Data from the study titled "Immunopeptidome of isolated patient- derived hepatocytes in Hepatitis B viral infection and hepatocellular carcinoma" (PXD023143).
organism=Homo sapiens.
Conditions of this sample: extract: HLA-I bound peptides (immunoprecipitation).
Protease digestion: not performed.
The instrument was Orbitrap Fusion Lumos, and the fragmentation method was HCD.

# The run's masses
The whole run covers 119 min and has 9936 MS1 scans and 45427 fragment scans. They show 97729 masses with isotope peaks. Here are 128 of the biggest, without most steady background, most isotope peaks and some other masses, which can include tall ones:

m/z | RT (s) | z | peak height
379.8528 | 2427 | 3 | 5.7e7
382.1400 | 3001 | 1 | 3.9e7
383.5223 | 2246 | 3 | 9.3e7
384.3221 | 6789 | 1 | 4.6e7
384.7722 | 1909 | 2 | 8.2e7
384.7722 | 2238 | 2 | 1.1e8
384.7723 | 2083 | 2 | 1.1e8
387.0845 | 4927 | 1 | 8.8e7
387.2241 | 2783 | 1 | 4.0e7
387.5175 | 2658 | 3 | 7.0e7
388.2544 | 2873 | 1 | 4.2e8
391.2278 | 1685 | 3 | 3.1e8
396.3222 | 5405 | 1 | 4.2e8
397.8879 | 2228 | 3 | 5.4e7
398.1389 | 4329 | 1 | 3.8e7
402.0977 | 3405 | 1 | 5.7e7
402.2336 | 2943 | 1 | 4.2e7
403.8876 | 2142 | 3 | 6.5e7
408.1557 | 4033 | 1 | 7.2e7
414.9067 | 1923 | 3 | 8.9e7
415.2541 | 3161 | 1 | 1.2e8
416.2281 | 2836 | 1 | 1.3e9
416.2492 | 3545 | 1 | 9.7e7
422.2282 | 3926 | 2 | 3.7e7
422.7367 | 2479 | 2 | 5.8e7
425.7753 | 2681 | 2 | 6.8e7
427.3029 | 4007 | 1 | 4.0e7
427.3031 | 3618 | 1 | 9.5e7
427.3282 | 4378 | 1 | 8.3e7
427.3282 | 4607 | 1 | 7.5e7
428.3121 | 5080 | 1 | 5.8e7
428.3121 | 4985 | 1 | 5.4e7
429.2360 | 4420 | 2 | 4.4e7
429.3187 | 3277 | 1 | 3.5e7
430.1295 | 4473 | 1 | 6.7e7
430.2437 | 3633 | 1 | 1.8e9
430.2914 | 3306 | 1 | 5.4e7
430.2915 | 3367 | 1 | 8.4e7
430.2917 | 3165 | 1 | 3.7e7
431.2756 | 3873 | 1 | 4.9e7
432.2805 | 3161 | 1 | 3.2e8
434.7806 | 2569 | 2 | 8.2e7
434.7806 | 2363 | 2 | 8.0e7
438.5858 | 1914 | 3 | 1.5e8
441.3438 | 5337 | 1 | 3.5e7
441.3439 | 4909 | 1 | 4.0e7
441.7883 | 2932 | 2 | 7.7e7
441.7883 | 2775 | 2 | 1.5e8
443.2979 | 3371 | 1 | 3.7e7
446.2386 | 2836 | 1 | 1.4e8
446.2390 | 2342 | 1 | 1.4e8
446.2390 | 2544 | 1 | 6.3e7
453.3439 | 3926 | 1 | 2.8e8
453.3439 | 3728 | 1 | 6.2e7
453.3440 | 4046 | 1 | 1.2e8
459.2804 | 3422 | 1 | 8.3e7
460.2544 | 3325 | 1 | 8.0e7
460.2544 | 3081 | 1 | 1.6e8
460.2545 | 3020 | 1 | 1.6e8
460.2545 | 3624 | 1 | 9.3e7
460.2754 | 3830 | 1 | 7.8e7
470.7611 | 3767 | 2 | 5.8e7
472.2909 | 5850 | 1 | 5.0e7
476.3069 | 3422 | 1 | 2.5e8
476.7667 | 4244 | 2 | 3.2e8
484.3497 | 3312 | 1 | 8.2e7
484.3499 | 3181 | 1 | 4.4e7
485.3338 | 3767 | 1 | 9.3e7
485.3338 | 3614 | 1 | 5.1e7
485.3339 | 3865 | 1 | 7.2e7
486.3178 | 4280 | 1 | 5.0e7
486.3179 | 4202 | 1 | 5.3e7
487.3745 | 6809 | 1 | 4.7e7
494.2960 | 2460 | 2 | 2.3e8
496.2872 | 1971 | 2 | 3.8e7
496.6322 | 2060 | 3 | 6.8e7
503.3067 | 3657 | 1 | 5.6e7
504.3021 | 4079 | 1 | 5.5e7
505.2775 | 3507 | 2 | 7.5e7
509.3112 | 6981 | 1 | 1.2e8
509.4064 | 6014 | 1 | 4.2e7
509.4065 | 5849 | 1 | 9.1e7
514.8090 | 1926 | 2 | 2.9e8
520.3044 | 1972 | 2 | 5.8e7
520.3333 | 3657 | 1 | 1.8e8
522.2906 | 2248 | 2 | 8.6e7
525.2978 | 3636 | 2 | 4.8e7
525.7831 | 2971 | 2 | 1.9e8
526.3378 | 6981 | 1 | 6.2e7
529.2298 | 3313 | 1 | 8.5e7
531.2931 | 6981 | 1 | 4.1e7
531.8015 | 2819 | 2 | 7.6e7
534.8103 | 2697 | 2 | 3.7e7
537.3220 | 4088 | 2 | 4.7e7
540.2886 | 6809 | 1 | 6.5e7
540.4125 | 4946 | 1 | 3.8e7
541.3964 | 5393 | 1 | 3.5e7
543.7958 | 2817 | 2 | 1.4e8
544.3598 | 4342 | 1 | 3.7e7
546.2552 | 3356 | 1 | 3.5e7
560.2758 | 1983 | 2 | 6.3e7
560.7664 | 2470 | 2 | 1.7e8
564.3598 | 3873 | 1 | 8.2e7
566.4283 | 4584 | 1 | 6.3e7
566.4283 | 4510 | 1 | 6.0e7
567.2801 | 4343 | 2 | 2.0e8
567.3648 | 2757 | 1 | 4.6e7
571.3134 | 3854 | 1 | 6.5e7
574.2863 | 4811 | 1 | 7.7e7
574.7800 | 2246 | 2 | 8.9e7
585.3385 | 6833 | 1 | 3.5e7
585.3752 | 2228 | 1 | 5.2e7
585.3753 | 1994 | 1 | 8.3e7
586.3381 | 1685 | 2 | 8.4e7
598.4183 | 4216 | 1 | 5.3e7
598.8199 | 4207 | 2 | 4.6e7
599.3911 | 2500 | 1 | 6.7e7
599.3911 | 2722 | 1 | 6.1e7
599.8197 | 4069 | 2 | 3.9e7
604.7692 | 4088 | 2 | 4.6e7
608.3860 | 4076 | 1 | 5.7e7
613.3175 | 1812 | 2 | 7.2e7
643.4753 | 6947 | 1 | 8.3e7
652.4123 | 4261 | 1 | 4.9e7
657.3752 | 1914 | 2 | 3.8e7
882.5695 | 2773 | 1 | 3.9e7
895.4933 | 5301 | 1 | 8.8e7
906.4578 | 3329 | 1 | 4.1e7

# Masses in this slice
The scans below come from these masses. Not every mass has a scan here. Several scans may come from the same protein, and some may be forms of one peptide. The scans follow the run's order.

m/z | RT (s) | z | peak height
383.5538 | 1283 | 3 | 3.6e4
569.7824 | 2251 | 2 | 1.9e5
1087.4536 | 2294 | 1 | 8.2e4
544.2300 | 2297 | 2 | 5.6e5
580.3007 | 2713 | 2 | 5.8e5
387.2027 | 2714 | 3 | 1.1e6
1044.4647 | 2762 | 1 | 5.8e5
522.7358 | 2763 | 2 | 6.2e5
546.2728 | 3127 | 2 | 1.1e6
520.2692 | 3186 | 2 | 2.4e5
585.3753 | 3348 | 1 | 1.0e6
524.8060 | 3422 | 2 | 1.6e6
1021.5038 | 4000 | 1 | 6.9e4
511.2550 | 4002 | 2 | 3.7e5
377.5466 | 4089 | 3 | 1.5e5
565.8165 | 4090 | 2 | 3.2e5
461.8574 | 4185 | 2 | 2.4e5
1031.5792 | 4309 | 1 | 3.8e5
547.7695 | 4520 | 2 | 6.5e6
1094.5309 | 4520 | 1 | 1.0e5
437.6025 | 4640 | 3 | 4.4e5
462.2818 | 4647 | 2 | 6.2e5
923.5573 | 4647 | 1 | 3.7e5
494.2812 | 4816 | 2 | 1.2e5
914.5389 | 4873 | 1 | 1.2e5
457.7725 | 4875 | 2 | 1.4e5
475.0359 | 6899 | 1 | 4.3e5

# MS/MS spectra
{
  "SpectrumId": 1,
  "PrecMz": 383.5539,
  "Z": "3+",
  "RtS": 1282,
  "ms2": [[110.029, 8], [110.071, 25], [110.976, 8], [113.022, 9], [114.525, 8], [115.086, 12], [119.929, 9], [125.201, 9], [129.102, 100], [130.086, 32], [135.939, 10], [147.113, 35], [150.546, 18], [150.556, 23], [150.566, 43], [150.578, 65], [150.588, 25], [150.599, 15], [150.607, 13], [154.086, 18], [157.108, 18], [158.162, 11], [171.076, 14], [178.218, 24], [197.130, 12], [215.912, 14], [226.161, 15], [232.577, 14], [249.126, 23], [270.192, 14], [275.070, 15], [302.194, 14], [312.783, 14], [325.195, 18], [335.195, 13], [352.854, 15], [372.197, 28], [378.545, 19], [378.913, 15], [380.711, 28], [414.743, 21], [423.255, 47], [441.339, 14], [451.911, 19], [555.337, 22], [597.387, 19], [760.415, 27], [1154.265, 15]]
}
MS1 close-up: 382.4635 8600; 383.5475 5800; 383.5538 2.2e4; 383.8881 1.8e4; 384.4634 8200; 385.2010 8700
Peptide matches: no reliable match

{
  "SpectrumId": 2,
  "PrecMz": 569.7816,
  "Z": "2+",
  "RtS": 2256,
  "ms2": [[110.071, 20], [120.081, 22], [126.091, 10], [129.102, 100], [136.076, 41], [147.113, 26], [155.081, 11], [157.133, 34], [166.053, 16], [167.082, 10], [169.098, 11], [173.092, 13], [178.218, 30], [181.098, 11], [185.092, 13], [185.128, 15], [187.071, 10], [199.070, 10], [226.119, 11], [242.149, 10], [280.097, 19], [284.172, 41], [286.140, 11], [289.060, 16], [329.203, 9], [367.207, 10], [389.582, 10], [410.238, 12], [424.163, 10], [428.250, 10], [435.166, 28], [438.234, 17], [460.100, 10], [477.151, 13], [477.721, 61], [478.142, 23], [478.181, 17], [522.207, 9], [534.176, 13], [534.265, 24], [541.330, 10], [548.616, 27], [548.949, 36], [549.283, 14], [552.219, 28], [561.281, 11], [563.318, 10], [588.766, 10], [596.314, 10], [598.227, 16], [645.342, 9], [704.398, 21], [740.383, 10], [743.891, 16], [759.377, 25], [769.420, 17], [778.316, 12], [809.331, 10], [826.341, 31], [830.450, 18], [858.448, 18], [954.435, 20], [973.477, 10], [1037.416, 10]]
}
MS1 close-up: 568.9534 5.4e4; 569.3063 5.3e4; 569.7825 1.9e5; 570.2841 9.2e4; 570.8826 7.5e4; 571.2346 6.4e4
Peptide matches: none found

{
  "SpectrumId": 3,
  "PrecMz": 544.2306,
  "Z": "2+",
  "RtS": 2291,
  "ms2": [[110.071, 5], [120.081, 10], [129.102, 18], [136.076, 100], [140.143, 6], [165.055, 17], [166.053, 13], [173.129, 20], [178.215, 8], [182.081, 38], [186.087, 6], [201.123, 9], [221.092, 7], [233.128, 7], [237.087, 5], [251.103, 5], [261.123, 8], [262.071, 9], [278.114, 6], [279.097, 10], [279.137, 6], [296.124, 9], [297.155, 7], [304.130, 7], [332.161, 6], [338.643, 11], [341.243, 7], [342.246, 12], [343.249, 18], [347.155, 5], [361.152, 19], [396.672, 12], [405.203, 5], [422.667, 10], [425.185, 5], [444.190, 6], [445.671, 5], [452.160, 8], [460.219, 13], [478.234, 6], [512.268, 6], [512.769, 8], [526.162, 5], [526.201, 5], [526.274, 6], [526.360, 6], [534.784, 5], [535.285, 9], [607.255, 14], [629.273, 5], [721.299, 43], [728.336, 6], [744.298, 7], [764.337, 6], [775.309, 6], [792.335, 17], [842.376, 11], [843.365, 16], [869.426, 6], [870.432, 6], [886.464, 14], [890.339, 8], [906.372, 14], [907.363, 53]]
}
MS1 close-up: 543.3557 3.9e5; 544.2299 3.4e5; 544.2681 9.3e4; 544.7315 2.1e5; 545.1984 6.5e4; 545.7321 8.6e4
Peptide matches: {"YPAQM[Oxidation]NANY": 0.90, "PYAQM[Oxidation]NANY": 0.10}
The peaks leave doubt about the order of one residue pair.
Protein: FERM domain-containing protein 4A (FRMD4A, Q9P2Q2)
Peak annotations for the first candidate: 136.076 is immonium Y, 182.081 is y1, 186.087 is NA internal, 233.128 is a2, 261.123 is b2, 278.114 is y2-H2O, 279.097 is y2-NH3, 296.124 is y2, 297.155 is PAQ internal, 332.161 is b3, 444.190 is PAQM[Oxidation] internal, 460.219 is b4, 607.255 is b5, 629.273 is PAQM[Oxidation]NA internal, 721.299 is b6, 728.336 is b7-CH4SO, 764.337 is a7, 775.309 is b7-NH3, 792.335 is b7, 842.376 is b8-CH4SO, 906.372 is b8, 907.363 is y8-NH3

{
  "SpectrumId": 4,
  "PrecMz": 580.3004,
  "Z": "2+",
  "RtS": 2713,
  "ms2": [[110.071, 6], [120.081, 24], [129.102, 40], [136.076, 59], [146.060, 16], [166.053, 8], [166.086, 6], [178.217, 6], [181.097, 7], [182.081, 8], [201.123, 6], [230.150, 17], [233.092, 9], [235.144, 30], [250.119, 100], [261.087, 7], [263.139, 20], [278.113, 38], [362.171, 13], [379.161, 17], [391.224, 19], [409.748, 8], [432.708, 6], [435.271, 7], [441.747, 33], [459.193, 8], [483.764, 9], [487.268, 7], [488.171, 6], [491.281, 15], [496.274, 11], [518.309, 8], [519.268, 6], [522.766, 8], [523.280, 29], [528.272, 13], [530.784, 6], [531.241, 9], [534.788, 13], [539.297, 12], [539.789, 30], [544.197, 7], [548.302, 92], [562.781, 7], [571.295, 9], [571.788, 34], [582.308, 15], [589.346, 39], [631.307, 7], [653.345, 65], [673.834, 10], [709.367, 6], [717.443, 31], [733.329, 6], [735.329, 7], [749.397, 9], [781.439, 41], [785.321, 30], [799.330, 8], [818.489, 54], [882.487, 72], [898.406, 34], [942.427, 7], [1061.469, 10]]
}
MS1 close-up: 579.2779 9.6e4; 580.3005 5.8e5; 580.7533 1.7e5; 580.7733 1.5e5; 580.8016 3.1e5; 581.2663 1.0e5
Peptide matches: {"NYTKAM[Oxidation]RLF": 0.99}
Protein: Acireductone dioxygenase (ADI1, Q9BV57)
Peak annotations: 120.081 is immonium F, 136.076 is immonium Y, 166.086 is y1, 230.150 is TK internal, 250.119 is a2, 261.087 is b2-NH3, 278.113 is b2, 379.161 is b3, 391.224 is y6++, 409.748 is y7-CH4SO++, 432.708 is b7-NH3++, 435.271 is y3, 441.747 is y7++, 491.281 is y8-CH4SO++, 518.309 is y4-CH4SO, 523.280 is y8++, 548.302 is parent-CH4SO++, 571.295 is parent-H2O++, 571.788 is parent-NH3++, 582.308 is y4, 589.346 is y5-CH4SO, 653.345 is y5, 717.443 is y6-CH4SO, 781.439 is y6, 818.489 is y7-CH4SO, 882.487 is y7

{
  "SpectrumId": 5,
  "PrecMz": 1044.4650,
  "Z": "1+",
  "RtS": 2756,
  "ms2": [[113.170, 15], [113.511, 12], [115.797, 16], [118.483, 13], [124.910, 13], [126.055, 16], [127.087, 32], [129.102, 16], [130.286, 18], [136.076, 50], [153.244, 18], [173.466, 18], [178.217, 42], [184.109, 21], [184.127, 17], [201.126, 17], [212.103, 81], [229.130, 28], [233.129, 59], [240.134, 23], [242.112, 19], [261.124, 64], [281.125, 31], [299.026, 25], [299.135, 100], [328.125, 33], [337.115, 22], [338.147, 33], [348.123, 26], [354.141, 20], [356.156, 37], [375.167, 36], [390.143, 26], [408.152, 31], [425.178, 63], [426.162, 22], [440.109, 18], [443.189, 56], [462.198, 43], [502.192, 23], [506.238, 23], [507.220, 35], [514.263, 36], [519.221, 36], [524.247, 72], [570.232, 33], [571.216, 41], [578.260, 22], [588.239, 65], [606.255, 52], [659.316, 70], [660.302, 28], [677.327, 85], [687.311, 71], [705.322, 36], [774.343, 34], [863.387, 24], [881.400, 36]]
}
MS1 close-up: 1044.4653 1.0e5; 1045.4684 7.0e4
Peptide matches: {"YPNSGSVSAY": 0.99}
Protein: Filamin-B (FLNB, O75369)
Peak annotations: 136.076 is immonium Y, 233.129 is a2, 261.124 is b2, 281.125 is PNS-H2O internal, 299.135 is PNS internal, 356.156 is PNSG internal, 375.167 is b3, 443.189 is PNSGS internal, 462.198 is b4, 502.192 is b5-NH3, 519.221 is b5, 578.260 is a6, 588.239 is b6-H2O, 606.255 is b6, 677.327 is a7, 687.311 is b7-H2O, 705.322 is b7, 774.343 is b8-H2O, 863.387 is b9, 881.400 is y9

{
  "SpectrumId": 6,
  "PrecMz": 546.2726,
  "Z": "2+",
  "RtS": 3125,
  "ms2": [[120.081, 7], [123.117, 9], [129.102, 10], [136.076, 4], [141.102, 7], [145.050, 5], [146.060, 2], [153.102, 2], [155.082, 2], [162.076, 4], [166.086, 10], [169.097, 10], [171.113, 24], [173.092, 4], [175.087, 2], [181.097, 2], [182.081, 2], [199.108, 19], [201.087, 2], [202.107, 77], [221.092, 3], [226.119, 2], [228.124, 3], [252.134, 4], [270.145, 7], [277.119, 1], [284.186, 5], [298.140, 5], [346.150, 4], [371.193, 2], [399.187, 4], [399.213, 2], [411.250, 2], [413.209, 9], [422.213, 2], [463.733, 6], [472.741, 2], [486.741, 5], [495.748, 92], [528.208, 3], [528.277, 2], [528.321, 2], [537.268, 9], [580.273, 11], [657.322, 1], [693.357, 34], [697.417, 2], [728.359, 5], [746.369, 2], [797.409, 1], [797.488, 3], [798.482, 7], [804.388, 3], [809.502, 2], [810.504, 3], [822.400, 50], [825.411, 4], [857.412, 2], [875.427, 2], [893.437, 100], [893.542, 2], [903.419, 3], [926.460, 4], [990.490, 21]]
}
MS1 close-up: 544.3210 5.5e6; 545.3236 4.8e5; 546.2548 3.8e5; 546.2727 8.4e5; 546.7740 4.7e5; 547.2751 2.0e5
Peptide matches: {"TPAEIREEF": 0.99}
Protein: DnaJ homolog subfamily C member 11 (DNAJC11, Q9NVH1)
Peak annotations: 120.081 is immonium F, 141.102 is PA-CO internal, 166.086 is y1, 169.097 is PA internal, 171.113 is a2, 173.092 is AE-CO internal, 181.097 is b2-H2O, 199.108 is b2, 201.087 is AE internal, 252.134 is b3-H2O, 270.145 is b3, 277.119 is y2-H2O, 298.140 is PAE internal, 371.193 is a4, 399.187 is b4, 399.213 is b7++, 463.733 is b8++, 486.741 is y8-H2O++, 495.748 is y8++, 528.277 is EIRE internal, 537.268 is parent-H2O++, 580.273 is y4, 693.357 is y5, 797.409 is b7, 804.388 is y6-H2O, 822.400 is y6, 875.427 is y7-H2O, 893.437 is y7, 926.460 is b8, 990.490 is y8

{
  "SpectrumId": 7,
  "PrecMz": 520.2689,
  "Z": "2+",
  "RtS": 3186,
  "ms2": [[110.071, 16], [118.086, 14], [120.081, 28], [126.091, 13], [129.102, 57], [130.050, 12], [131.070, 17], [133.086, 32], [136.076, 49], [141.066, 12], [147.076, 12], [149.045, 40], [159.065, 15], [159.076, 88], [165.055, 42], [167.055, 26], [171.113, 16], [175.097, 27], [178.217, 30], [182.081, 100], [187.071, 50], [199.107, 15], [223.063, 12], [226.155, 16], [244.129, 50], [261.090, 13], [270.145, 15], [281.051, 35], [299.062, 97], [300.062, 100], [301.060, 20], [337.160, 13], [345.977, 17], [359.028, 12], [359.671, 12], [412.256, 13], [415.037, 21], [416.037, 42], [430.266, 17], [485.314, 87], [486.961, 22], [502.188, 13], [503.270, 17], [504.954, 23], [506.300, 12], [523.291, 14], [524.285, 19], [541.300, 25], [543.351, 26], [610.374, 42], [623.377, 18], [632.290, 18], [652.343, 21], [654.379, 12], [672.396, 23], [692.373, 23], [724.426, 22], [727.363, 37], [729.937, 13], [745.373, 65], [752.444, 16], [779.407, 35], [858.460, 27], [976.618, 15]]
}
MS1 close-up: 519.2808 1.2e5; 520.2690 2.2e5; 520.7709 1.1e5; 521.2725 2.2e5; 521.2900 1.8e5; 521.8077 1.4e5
Peptide matches: {"DAETSKLIY": 0.99}
Protein: Actin nucleation-promoting factor WAS (WAS, P42768)
Peak annotations: 136.076 is immonium Y, 159.076 is a2, 182.081 is y1, 187.071 is b2, 430.266 is TSKL internal, 623.377 is y5, 632.290 is b6, 724.426 is y6, 727.363 is b7-H2O, 745.373 is b7, 858.460 is b8

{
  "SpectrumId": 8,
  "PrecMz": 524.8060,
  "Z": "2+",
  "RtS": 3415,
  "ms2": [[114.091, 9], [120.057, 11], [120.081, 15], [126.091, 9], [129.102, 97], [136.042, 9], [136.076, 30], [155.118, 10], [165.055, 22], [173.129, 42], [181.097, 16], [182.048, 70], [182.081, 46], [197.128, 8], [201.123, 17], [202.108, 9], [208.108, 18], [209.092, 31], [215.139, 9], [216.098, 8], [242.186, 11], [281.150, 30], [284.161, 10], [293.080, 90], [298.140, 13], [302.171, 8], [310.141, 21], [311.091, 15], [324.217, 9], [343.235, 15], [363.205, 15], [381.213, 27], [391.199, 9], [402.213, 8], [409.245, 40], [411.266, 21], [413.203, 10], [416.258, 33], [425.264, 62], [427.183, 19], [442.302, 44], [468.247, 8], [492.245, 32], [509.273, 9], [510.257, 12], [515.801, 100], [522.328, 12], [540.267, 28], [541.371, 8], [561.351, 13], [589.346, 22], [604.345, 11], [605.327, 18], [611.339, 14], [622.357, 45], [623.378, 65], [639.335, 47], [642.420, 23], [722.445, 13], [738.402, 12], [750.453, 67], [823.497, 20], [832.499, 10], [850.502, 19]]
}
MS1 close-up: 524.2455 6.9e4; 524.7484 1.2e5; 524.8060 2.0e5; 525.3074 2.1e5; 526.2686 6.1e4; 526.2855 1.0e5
Peptide matches: {"QPTVTIKVY": 0.99}
Protein: Endoplasmic reticulum chaperone BiP (HSPA5, P11021)
Peak annotations: 136.076 is immonium Y, 182.081 is y1, 208.108 is b2-H2O, 209.092 is b2-NH3, 281.150 is y2, 284.161 is TVT-H2O internal, 302.171 is TVT internal, 310.141 is b3-NH3, 343.235 is TIK internal, 409.245 is y3, 425.264 is b8-H2O++, 442.302 is VTIK internal, 509.273 is b5-H2O, 510.257 is b5-NH3, 515.801 is parent-H2O++, 522.328 is y4, 622.357 is b6-H2O, 623.378 is y5, 722.445 is y6, 750.453 is b7-H2O, 823.497 is y7, 850.502 is b8-NH3

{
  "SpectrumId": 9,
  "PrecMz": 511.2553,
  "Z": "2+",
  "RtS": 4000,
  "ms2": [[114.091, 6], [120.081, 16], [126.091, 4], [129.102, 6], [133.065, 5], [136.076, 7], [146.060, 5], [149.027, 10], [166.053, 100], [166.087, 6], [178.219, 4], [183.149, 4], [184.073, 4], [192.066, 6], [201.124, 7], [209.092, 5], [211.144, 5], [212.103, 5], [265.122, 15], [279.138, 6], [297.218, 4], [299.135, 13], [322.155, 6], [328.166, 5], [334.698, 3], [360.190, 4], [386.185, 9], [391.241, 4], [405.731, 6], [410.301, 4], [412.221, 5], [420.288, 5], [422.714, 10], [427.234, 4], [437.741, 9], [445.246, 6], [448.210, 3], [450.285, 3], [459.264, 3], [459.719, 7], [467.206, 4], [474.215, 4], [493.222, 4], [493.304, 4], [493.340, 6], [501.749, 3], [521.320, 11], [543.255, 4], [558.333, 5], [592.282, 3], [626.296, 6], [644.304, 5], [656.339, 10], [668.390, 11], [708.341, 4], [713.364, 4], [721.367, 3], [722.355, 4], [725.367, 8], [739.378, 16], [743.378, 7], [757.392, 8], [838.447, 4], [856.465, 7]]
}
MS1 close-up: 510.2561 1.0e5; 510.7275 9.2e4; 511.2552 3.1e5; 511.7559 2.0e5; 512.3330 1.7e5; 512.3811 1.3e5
Peptide matches: {"IPNSPFTVM[Oxidation]": 0.99}
Protein: Filamin-B (FLNB, O75369)
Peak annotations: 120.081 is immonium F, 166.053 is y1, 183.149 is a2, 201.124 is y2-CH4SO, 211.144 is b2, 265.122 is y2, 299.135 is PNS internal, 412.221 is b4, 445.246 is PFTV internal, 543.255 is PNSPF internal, 592.282 is y5-H2O, 644.304 is PNSPFT internal, 656.339 is b6, 739.378 is b7-H2O, 757.392 is b7, 838.447 is b8-H2O, 856.465 is b8

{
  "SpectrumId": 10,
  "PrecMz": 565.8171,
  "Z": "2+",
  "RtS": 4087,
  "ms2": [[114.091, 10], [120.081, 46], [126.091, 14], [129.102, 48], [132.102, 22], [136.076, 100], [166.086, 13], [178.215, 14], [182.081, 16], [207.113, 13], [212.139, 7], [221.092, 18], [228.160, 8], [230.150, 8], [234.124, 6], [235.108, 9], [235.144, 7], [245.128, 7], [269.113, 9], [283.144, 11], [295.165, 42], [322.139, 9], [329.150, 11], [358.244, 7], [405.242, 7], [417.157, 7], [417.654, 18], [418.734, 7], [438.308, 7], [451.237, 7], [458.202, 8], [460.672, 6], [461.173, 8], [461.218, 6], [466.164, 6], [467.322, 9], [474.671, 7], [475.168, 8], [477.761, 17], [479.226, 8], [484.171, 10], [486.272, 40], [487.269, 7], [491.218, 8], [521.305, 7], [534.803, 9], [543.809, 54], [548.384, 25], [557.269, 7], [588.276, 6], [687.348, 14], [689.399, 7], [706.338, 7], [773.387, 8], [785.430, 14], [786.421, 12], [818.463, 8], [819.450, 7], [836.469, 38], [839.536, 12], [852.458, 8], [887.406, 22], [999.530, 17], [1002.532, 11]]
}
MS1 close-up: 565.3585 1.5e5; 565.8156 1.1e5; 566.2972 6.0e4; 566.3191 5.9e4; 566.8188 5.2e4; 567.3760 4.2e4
Peptide matches: {"KTKPFSFYL": 0.99}
Protein: Alanine--glyoxylate aminotransferase (AGXT, P21549)
Peak annotations: 114.091 is y1-H2O, 120.081 is immonium F, 132.102 is y1, 136.076 is immonium Y, 212.139 is b2-H2O, 230.150 is b2, 295.165 is y2, 358.244 is b3, 418.734 is b7++, 479.226 is PFSF internal, 689.399 is b6, 773.387 is y6, 818.463 is b7-H2O, 836.469 is b7, 999.530 is b8, 1002.532 is y8

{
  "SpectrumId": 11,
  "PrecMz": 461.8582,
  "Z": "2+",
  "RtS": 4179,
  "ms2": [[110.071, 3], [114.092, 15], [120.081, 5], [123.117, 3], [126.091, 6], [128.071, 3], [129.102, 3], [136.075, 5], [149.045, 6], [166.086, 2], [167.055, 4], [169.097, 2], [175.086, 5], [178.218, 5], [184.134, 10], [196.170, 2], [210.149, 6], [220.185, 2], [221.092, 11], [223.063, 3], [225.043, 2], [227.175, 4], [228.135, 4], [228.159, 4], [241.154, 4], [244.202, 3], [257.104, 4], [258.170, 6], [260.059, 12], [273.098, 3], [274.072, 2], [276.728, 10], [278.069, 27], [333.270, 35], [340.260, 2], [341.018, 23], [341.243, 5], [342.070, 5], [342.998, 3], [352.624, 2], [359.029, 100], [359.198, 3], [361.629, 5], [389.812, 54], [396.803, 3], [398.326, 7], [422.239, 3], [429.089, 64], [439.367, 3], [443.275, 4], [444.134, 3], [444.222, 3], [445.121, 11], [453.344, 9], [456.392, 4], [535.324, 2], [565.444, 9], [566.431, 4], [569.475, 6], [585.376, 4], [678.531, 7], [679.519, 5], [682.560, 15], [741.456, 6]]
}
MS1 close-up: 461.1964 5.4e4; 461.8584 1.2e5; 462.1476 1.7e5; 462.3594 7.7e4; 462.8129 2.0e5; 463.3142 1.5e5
Peptide matches: no reliable match

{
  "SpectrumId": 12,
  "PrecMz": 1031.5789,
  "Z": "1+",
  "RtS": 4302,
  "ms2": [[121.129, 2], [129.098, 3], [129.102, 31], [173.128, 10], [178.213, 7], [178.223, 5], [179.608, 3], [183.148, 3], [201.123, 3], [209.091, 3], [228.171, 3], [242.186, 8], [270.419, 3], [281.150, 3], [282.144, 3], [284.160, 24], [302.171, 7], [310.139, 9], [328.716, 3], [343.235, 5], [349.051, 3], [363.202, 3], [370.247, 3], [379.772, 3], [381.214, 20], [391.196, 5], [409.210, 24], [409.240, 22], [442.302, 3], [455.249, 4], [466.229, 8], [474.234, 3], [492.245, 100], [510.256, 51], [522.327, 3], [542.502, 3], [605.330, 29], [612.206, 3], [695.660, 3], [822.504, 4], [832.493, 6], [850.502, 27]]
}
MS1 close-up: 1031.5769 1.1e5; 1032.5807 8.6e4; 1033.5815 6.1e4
Compared with scan 8, this peptide measures about 17.03 Da lighter. The peaks in common include that scan's y2, y3 and y4.
Peptide matches: {"[Gln->pyro-Glu]-QPTVTIKVY": 0.99}
Protein: Endoplasmic reticulum chaperone BiP (HSPA5, P11021)
Peak annotations: 173.128 is TV-CO internal, 201.123 is TV internal, 209.091 is b2, 228.171 is KV internal, 242.186 is IK internal, 281.150 is y2, 282.144 is a3, 284.160 is TVT-H2O internal, 302.171 is TVT internal, 310.139 is b3, 343.235 is TIK internal, 381.214 is a4, 391.196 is b4-H2O, 409.210 is b4, 409.240 is y3, 442.302 is VTIK internal, 492.245 is b5-H2O, 510.256 is b5, 522.327 is y4, 605.330 is b6-H2O, 822.504 is a8, 832.493 is b8-H2O, 850.502 is b8

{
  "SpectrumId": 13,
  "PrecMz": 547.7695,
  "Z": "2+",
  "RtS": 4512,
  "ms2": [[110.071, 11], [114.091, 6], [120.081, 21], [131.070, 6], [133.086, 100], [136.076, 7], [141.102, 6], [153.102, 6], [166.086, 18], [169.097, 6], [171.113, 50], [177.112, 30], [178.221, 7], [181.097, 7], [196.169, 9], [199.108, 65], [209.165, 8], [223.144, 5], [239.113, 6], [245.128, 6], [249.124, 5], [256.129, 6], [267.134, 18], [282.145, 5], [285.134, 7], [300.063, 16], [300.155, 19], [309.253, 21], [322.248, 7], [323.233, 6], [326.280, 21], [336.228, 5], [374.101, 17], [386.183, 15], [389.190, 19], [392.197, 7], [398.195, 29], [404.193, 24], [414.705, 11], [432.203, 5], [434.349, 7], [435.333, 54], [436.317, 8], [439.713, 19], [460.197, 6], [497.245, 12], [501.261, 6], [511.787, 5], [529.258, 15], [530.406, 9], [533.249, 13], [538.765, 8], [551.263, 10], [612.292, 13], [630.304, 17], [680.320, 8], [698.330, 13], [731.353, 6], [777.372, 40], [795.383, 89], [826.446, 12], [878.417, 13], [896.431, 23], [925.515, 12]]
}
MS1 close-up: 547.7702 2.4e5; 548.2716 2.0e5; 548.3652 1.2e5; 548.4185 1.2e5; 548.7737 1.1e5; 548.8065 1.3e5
Peptide matches: {"TPTPFFHTF": 0.99}
Protein: Actin nucleation-promoting factor WAS (WAS, P42768)
Peak annotations: 110.071 is immonium H, 120.081 is immonium F, 166.086 is y1, 171.113 is a2, 181.097 is b2-H2O, 199.108 is b2, 239.113 is HT internal, 245.128 is PF internal, 249.124 is y2-H2O, 267.134 is y2, 282.145 is b3-H2O, 285.134 is FH internal, 300.155 is b3, 386.183 is y3-H2O, 389.190 is y6-H2O++, 392.197 is PFF internal, 398.195 is y6++, 404.193 is y3, 414.705 is b7++, 432.203 is FFH internal, 439.713 is y7-H2O++, 497.245 is y8++, 529.258 is PFFH internal, 533.249 is y4-H2O, 538.765 is parent-H2O++, 551.263 is y4, 630.304 is PFFHT internal, 680.320 is y5-H2O, 698.330 is y5, 777.372 is y6-H2O, 795.383 is y6, 878.417 is y7-H2O, 896.431 is y7

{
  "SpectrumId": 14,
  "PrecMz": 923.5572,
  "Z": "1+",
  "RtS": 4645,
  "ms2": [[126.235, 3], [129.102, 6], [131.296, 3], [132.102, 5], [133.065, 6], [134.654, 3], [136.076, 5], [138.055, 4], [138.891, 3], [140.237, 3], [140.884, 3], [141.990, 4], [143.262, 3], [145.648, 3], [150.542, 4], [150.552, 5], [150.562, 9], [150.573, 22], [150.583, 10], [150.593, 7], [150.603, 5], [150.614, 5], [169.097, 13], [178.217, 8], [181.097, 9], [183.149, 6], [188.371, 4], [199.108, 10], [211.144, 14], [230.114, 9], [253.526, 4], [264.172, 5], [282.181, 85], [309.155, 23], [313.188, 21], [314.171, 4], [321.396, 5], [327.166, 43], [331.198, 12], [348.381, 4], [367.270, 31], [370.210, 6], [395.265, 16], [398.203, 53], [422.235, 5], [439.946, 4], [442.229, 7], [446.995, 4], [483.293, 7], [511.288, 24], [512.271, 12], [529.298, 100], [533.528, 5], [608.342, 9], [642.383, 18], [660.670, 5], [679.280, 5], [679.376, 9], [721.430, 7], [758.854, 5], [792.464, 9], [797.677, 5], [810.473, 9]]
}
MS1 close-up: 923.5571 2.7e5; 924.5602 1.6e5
Peptide matches: {"LPALPTQAL": 0.99}
Protein: FERM domain-containing protein 4A (FRMD4A, Q9P2Q2)
Peak annotations: 132.102 is y1, 169.097 is PA internal, 181.097 is PT-H2O internal, 183.149 is a2, 199.108 is PT internal, 211.144 is b2, 230.114 is TQ internal, 282.181 is b3, 309.155 is PTQ-H2O internal, 313.188 is y3-H2O, 327.166 is PTQ internal, 331.198 is y3, 367.270 is a4, 395.265 is b4, 398.203 is PTQA internal, 511.288 is y5-H2O, 512.271 is y5-NH3, 529.298 is y5, 608.342 is PALPTQ internal, 642.383 is y6, 721.430 is b7, 792.464 is b8, 810.473 is y8

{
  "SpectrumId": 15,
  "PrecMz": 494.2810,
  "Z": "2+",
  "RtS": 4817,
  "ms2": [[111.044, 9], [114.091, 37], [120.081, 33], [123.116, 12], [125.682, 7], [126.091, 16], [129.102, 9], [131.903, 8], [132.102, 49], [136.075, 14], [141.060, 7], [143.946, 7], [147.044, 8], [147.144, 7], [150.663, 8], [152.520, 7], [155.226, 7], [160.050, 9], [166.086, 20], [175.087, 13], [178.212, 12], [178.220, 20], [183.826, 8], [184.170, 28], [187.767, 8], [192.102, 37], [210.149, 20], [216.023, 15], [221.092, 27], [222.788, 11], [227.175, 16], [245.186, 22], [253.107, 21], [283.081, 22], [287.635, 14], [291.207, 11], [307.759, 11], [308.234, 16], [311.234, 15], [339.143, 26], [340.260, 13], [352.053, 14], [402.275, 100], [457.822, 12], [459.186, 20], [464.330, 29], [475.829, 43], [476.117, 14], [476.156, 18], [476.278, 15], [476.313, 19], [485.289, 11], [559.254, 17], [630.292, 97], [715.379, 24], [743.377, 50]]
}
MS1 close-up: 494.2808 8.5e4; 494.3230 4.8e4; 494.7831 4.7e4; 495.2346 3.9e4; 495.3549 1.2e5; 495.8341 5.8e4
Peptide matches: {"LPNSM[Oxidation]ALLL": 0.80, "other": 0.20}
Protein: Focadhesin (FOCAD, Q5VW36), if the peptide is right
Peak annotations: 114.091 is y1-H2O, 132.102 is y1, 227.175 is y2-H2O, 245.186 is y2, 340.260 is y3-H2O, 559.254 is b5, 630.292 is b6, 715.379 is a7, 743.377 is b7

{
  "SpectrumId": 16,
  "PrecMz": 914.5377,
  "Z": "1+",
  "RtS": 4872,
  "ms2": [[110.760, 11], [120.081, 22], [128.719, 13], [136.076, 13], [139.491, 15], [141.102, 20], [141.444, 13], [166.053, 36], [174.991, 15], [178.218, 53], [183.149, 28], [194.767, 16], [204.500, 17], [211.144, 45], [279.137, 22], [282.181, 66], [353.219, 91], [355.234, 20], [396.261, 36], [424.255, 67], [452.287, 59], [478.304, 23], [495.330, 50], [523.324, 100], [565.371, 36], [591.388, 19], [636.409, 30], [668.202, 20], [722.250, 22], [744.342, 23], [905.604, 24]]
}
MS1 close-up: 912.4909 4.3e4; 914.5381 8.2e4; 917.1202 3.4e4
Peptide matches: {"APIAAVLLM[Oxidation]": 0.99}
Protein: TBC1 domain family member 10A (TBC1D10A, Q9BXI6)
Peak annotations: 141.102 is a2, 166.053 is y1, 183.149 is PI-CO internal, 211.144 is PI internal, 279.137 is y2, 282.181 is b3, 353.219 is b4, 355.234 is IAAV internal, 396.261 is a5, 424.255 is b5, 452.287 is PIAAV internal, 495.330 is a6, 523.324 is b6, 565.371 is PIAAVL internal, 636.409 is b7

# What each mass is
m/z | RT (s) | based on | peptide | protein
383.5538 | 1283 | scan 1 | no label | -
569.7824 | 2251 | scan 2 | no label | -
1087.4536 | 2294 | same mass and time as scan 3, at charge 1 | YPAQM[Oxidation]NANY | FRMD4A
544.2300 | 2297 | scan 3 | YPAQM[Oxidation]NANY | FRMD4A
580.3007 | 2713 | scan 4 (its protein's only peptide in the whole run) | NYTKAM[Oxidation]RLF | ADI1 (rests on one peptide)
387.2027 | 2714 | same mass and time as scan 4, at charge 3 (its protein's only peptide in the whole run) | NYTKAM[Oxidation]RLF | ADI1 (rests on one peptide)
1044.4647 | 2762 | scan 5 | YPNSGSVSAY | FLNB
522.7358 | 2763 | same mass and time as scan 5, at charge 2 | YPNSGSVSAY | FLNB
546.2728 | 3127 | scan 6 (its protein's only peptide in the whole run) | TPAEIREEF | DNAJC11 (rests on one peptide)
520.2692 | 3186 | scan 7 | DAETSKLIY | WAS
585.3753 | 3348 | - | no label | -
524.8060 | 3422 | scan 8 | QPTVTIKVY | HSPA5
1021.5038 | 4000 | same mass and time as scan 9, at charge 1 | IPNSPFTVM[Oxidation] | FLNB
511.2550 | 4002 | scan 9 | IPNSPFTVM[Oxidation] | FLNB
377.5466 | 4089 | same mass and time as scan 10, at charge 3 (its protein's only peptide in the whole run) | KTKPFSFYL | AGXT (rests on one peptide)
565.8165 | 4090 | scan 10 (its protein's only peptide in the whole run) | KTKPFSFYL | AGXT (rests on one peptide)
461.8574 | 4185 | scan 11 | no label | -
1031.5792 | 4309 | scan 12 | [Gln->pyro-Glu]-QPTVTIKVY | HSPA5
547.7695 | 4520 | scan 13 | TPTPFFHTF | WAS
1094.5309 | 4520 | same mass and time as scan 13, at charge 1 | TPTPFFHTF | WAS
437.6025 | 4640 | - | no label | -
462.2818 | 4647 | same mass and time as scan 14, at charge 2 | LPALPTQAL | FRMD4A
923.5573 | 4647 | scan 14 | LPALPTQAL | FRMD4A
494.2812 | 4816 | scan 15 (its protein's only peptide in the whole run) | LPNSM[Oxidation]ALLL (uncertain) | FOCAD, if the peptide is right (rests on one peptide)
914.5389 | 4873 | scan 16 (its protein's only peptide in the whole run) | APIAAVLLM[Oxidation] | TBC1D10A (rests on one peptide)
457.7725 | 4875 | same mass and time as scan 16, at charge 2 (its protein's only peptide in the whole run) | APIAAVLLM[Oxidation] | TBC1D10A (rests on one peptide)
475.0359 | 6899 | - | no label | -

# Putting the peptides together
- Scans 3 and 14: 2 peptides of FERM domain-containing protein 4A (FRMD4A, Q9P2Q2). These scans cover residues 166-174 and 760-768 of its 1039 residues.
- Scans 5 and 9: 2 peptides of Filamin-B (FLNB, O75369). These scans cover residues 1695-1703 and 1818-1827 of its 2602 residues.
- Scans 7 and 13: 2 peptides of Actin nucleation-promoting factor WAS (WAS, P42768). These scans cover residues 109-117 and 283-291 of its 502 residues.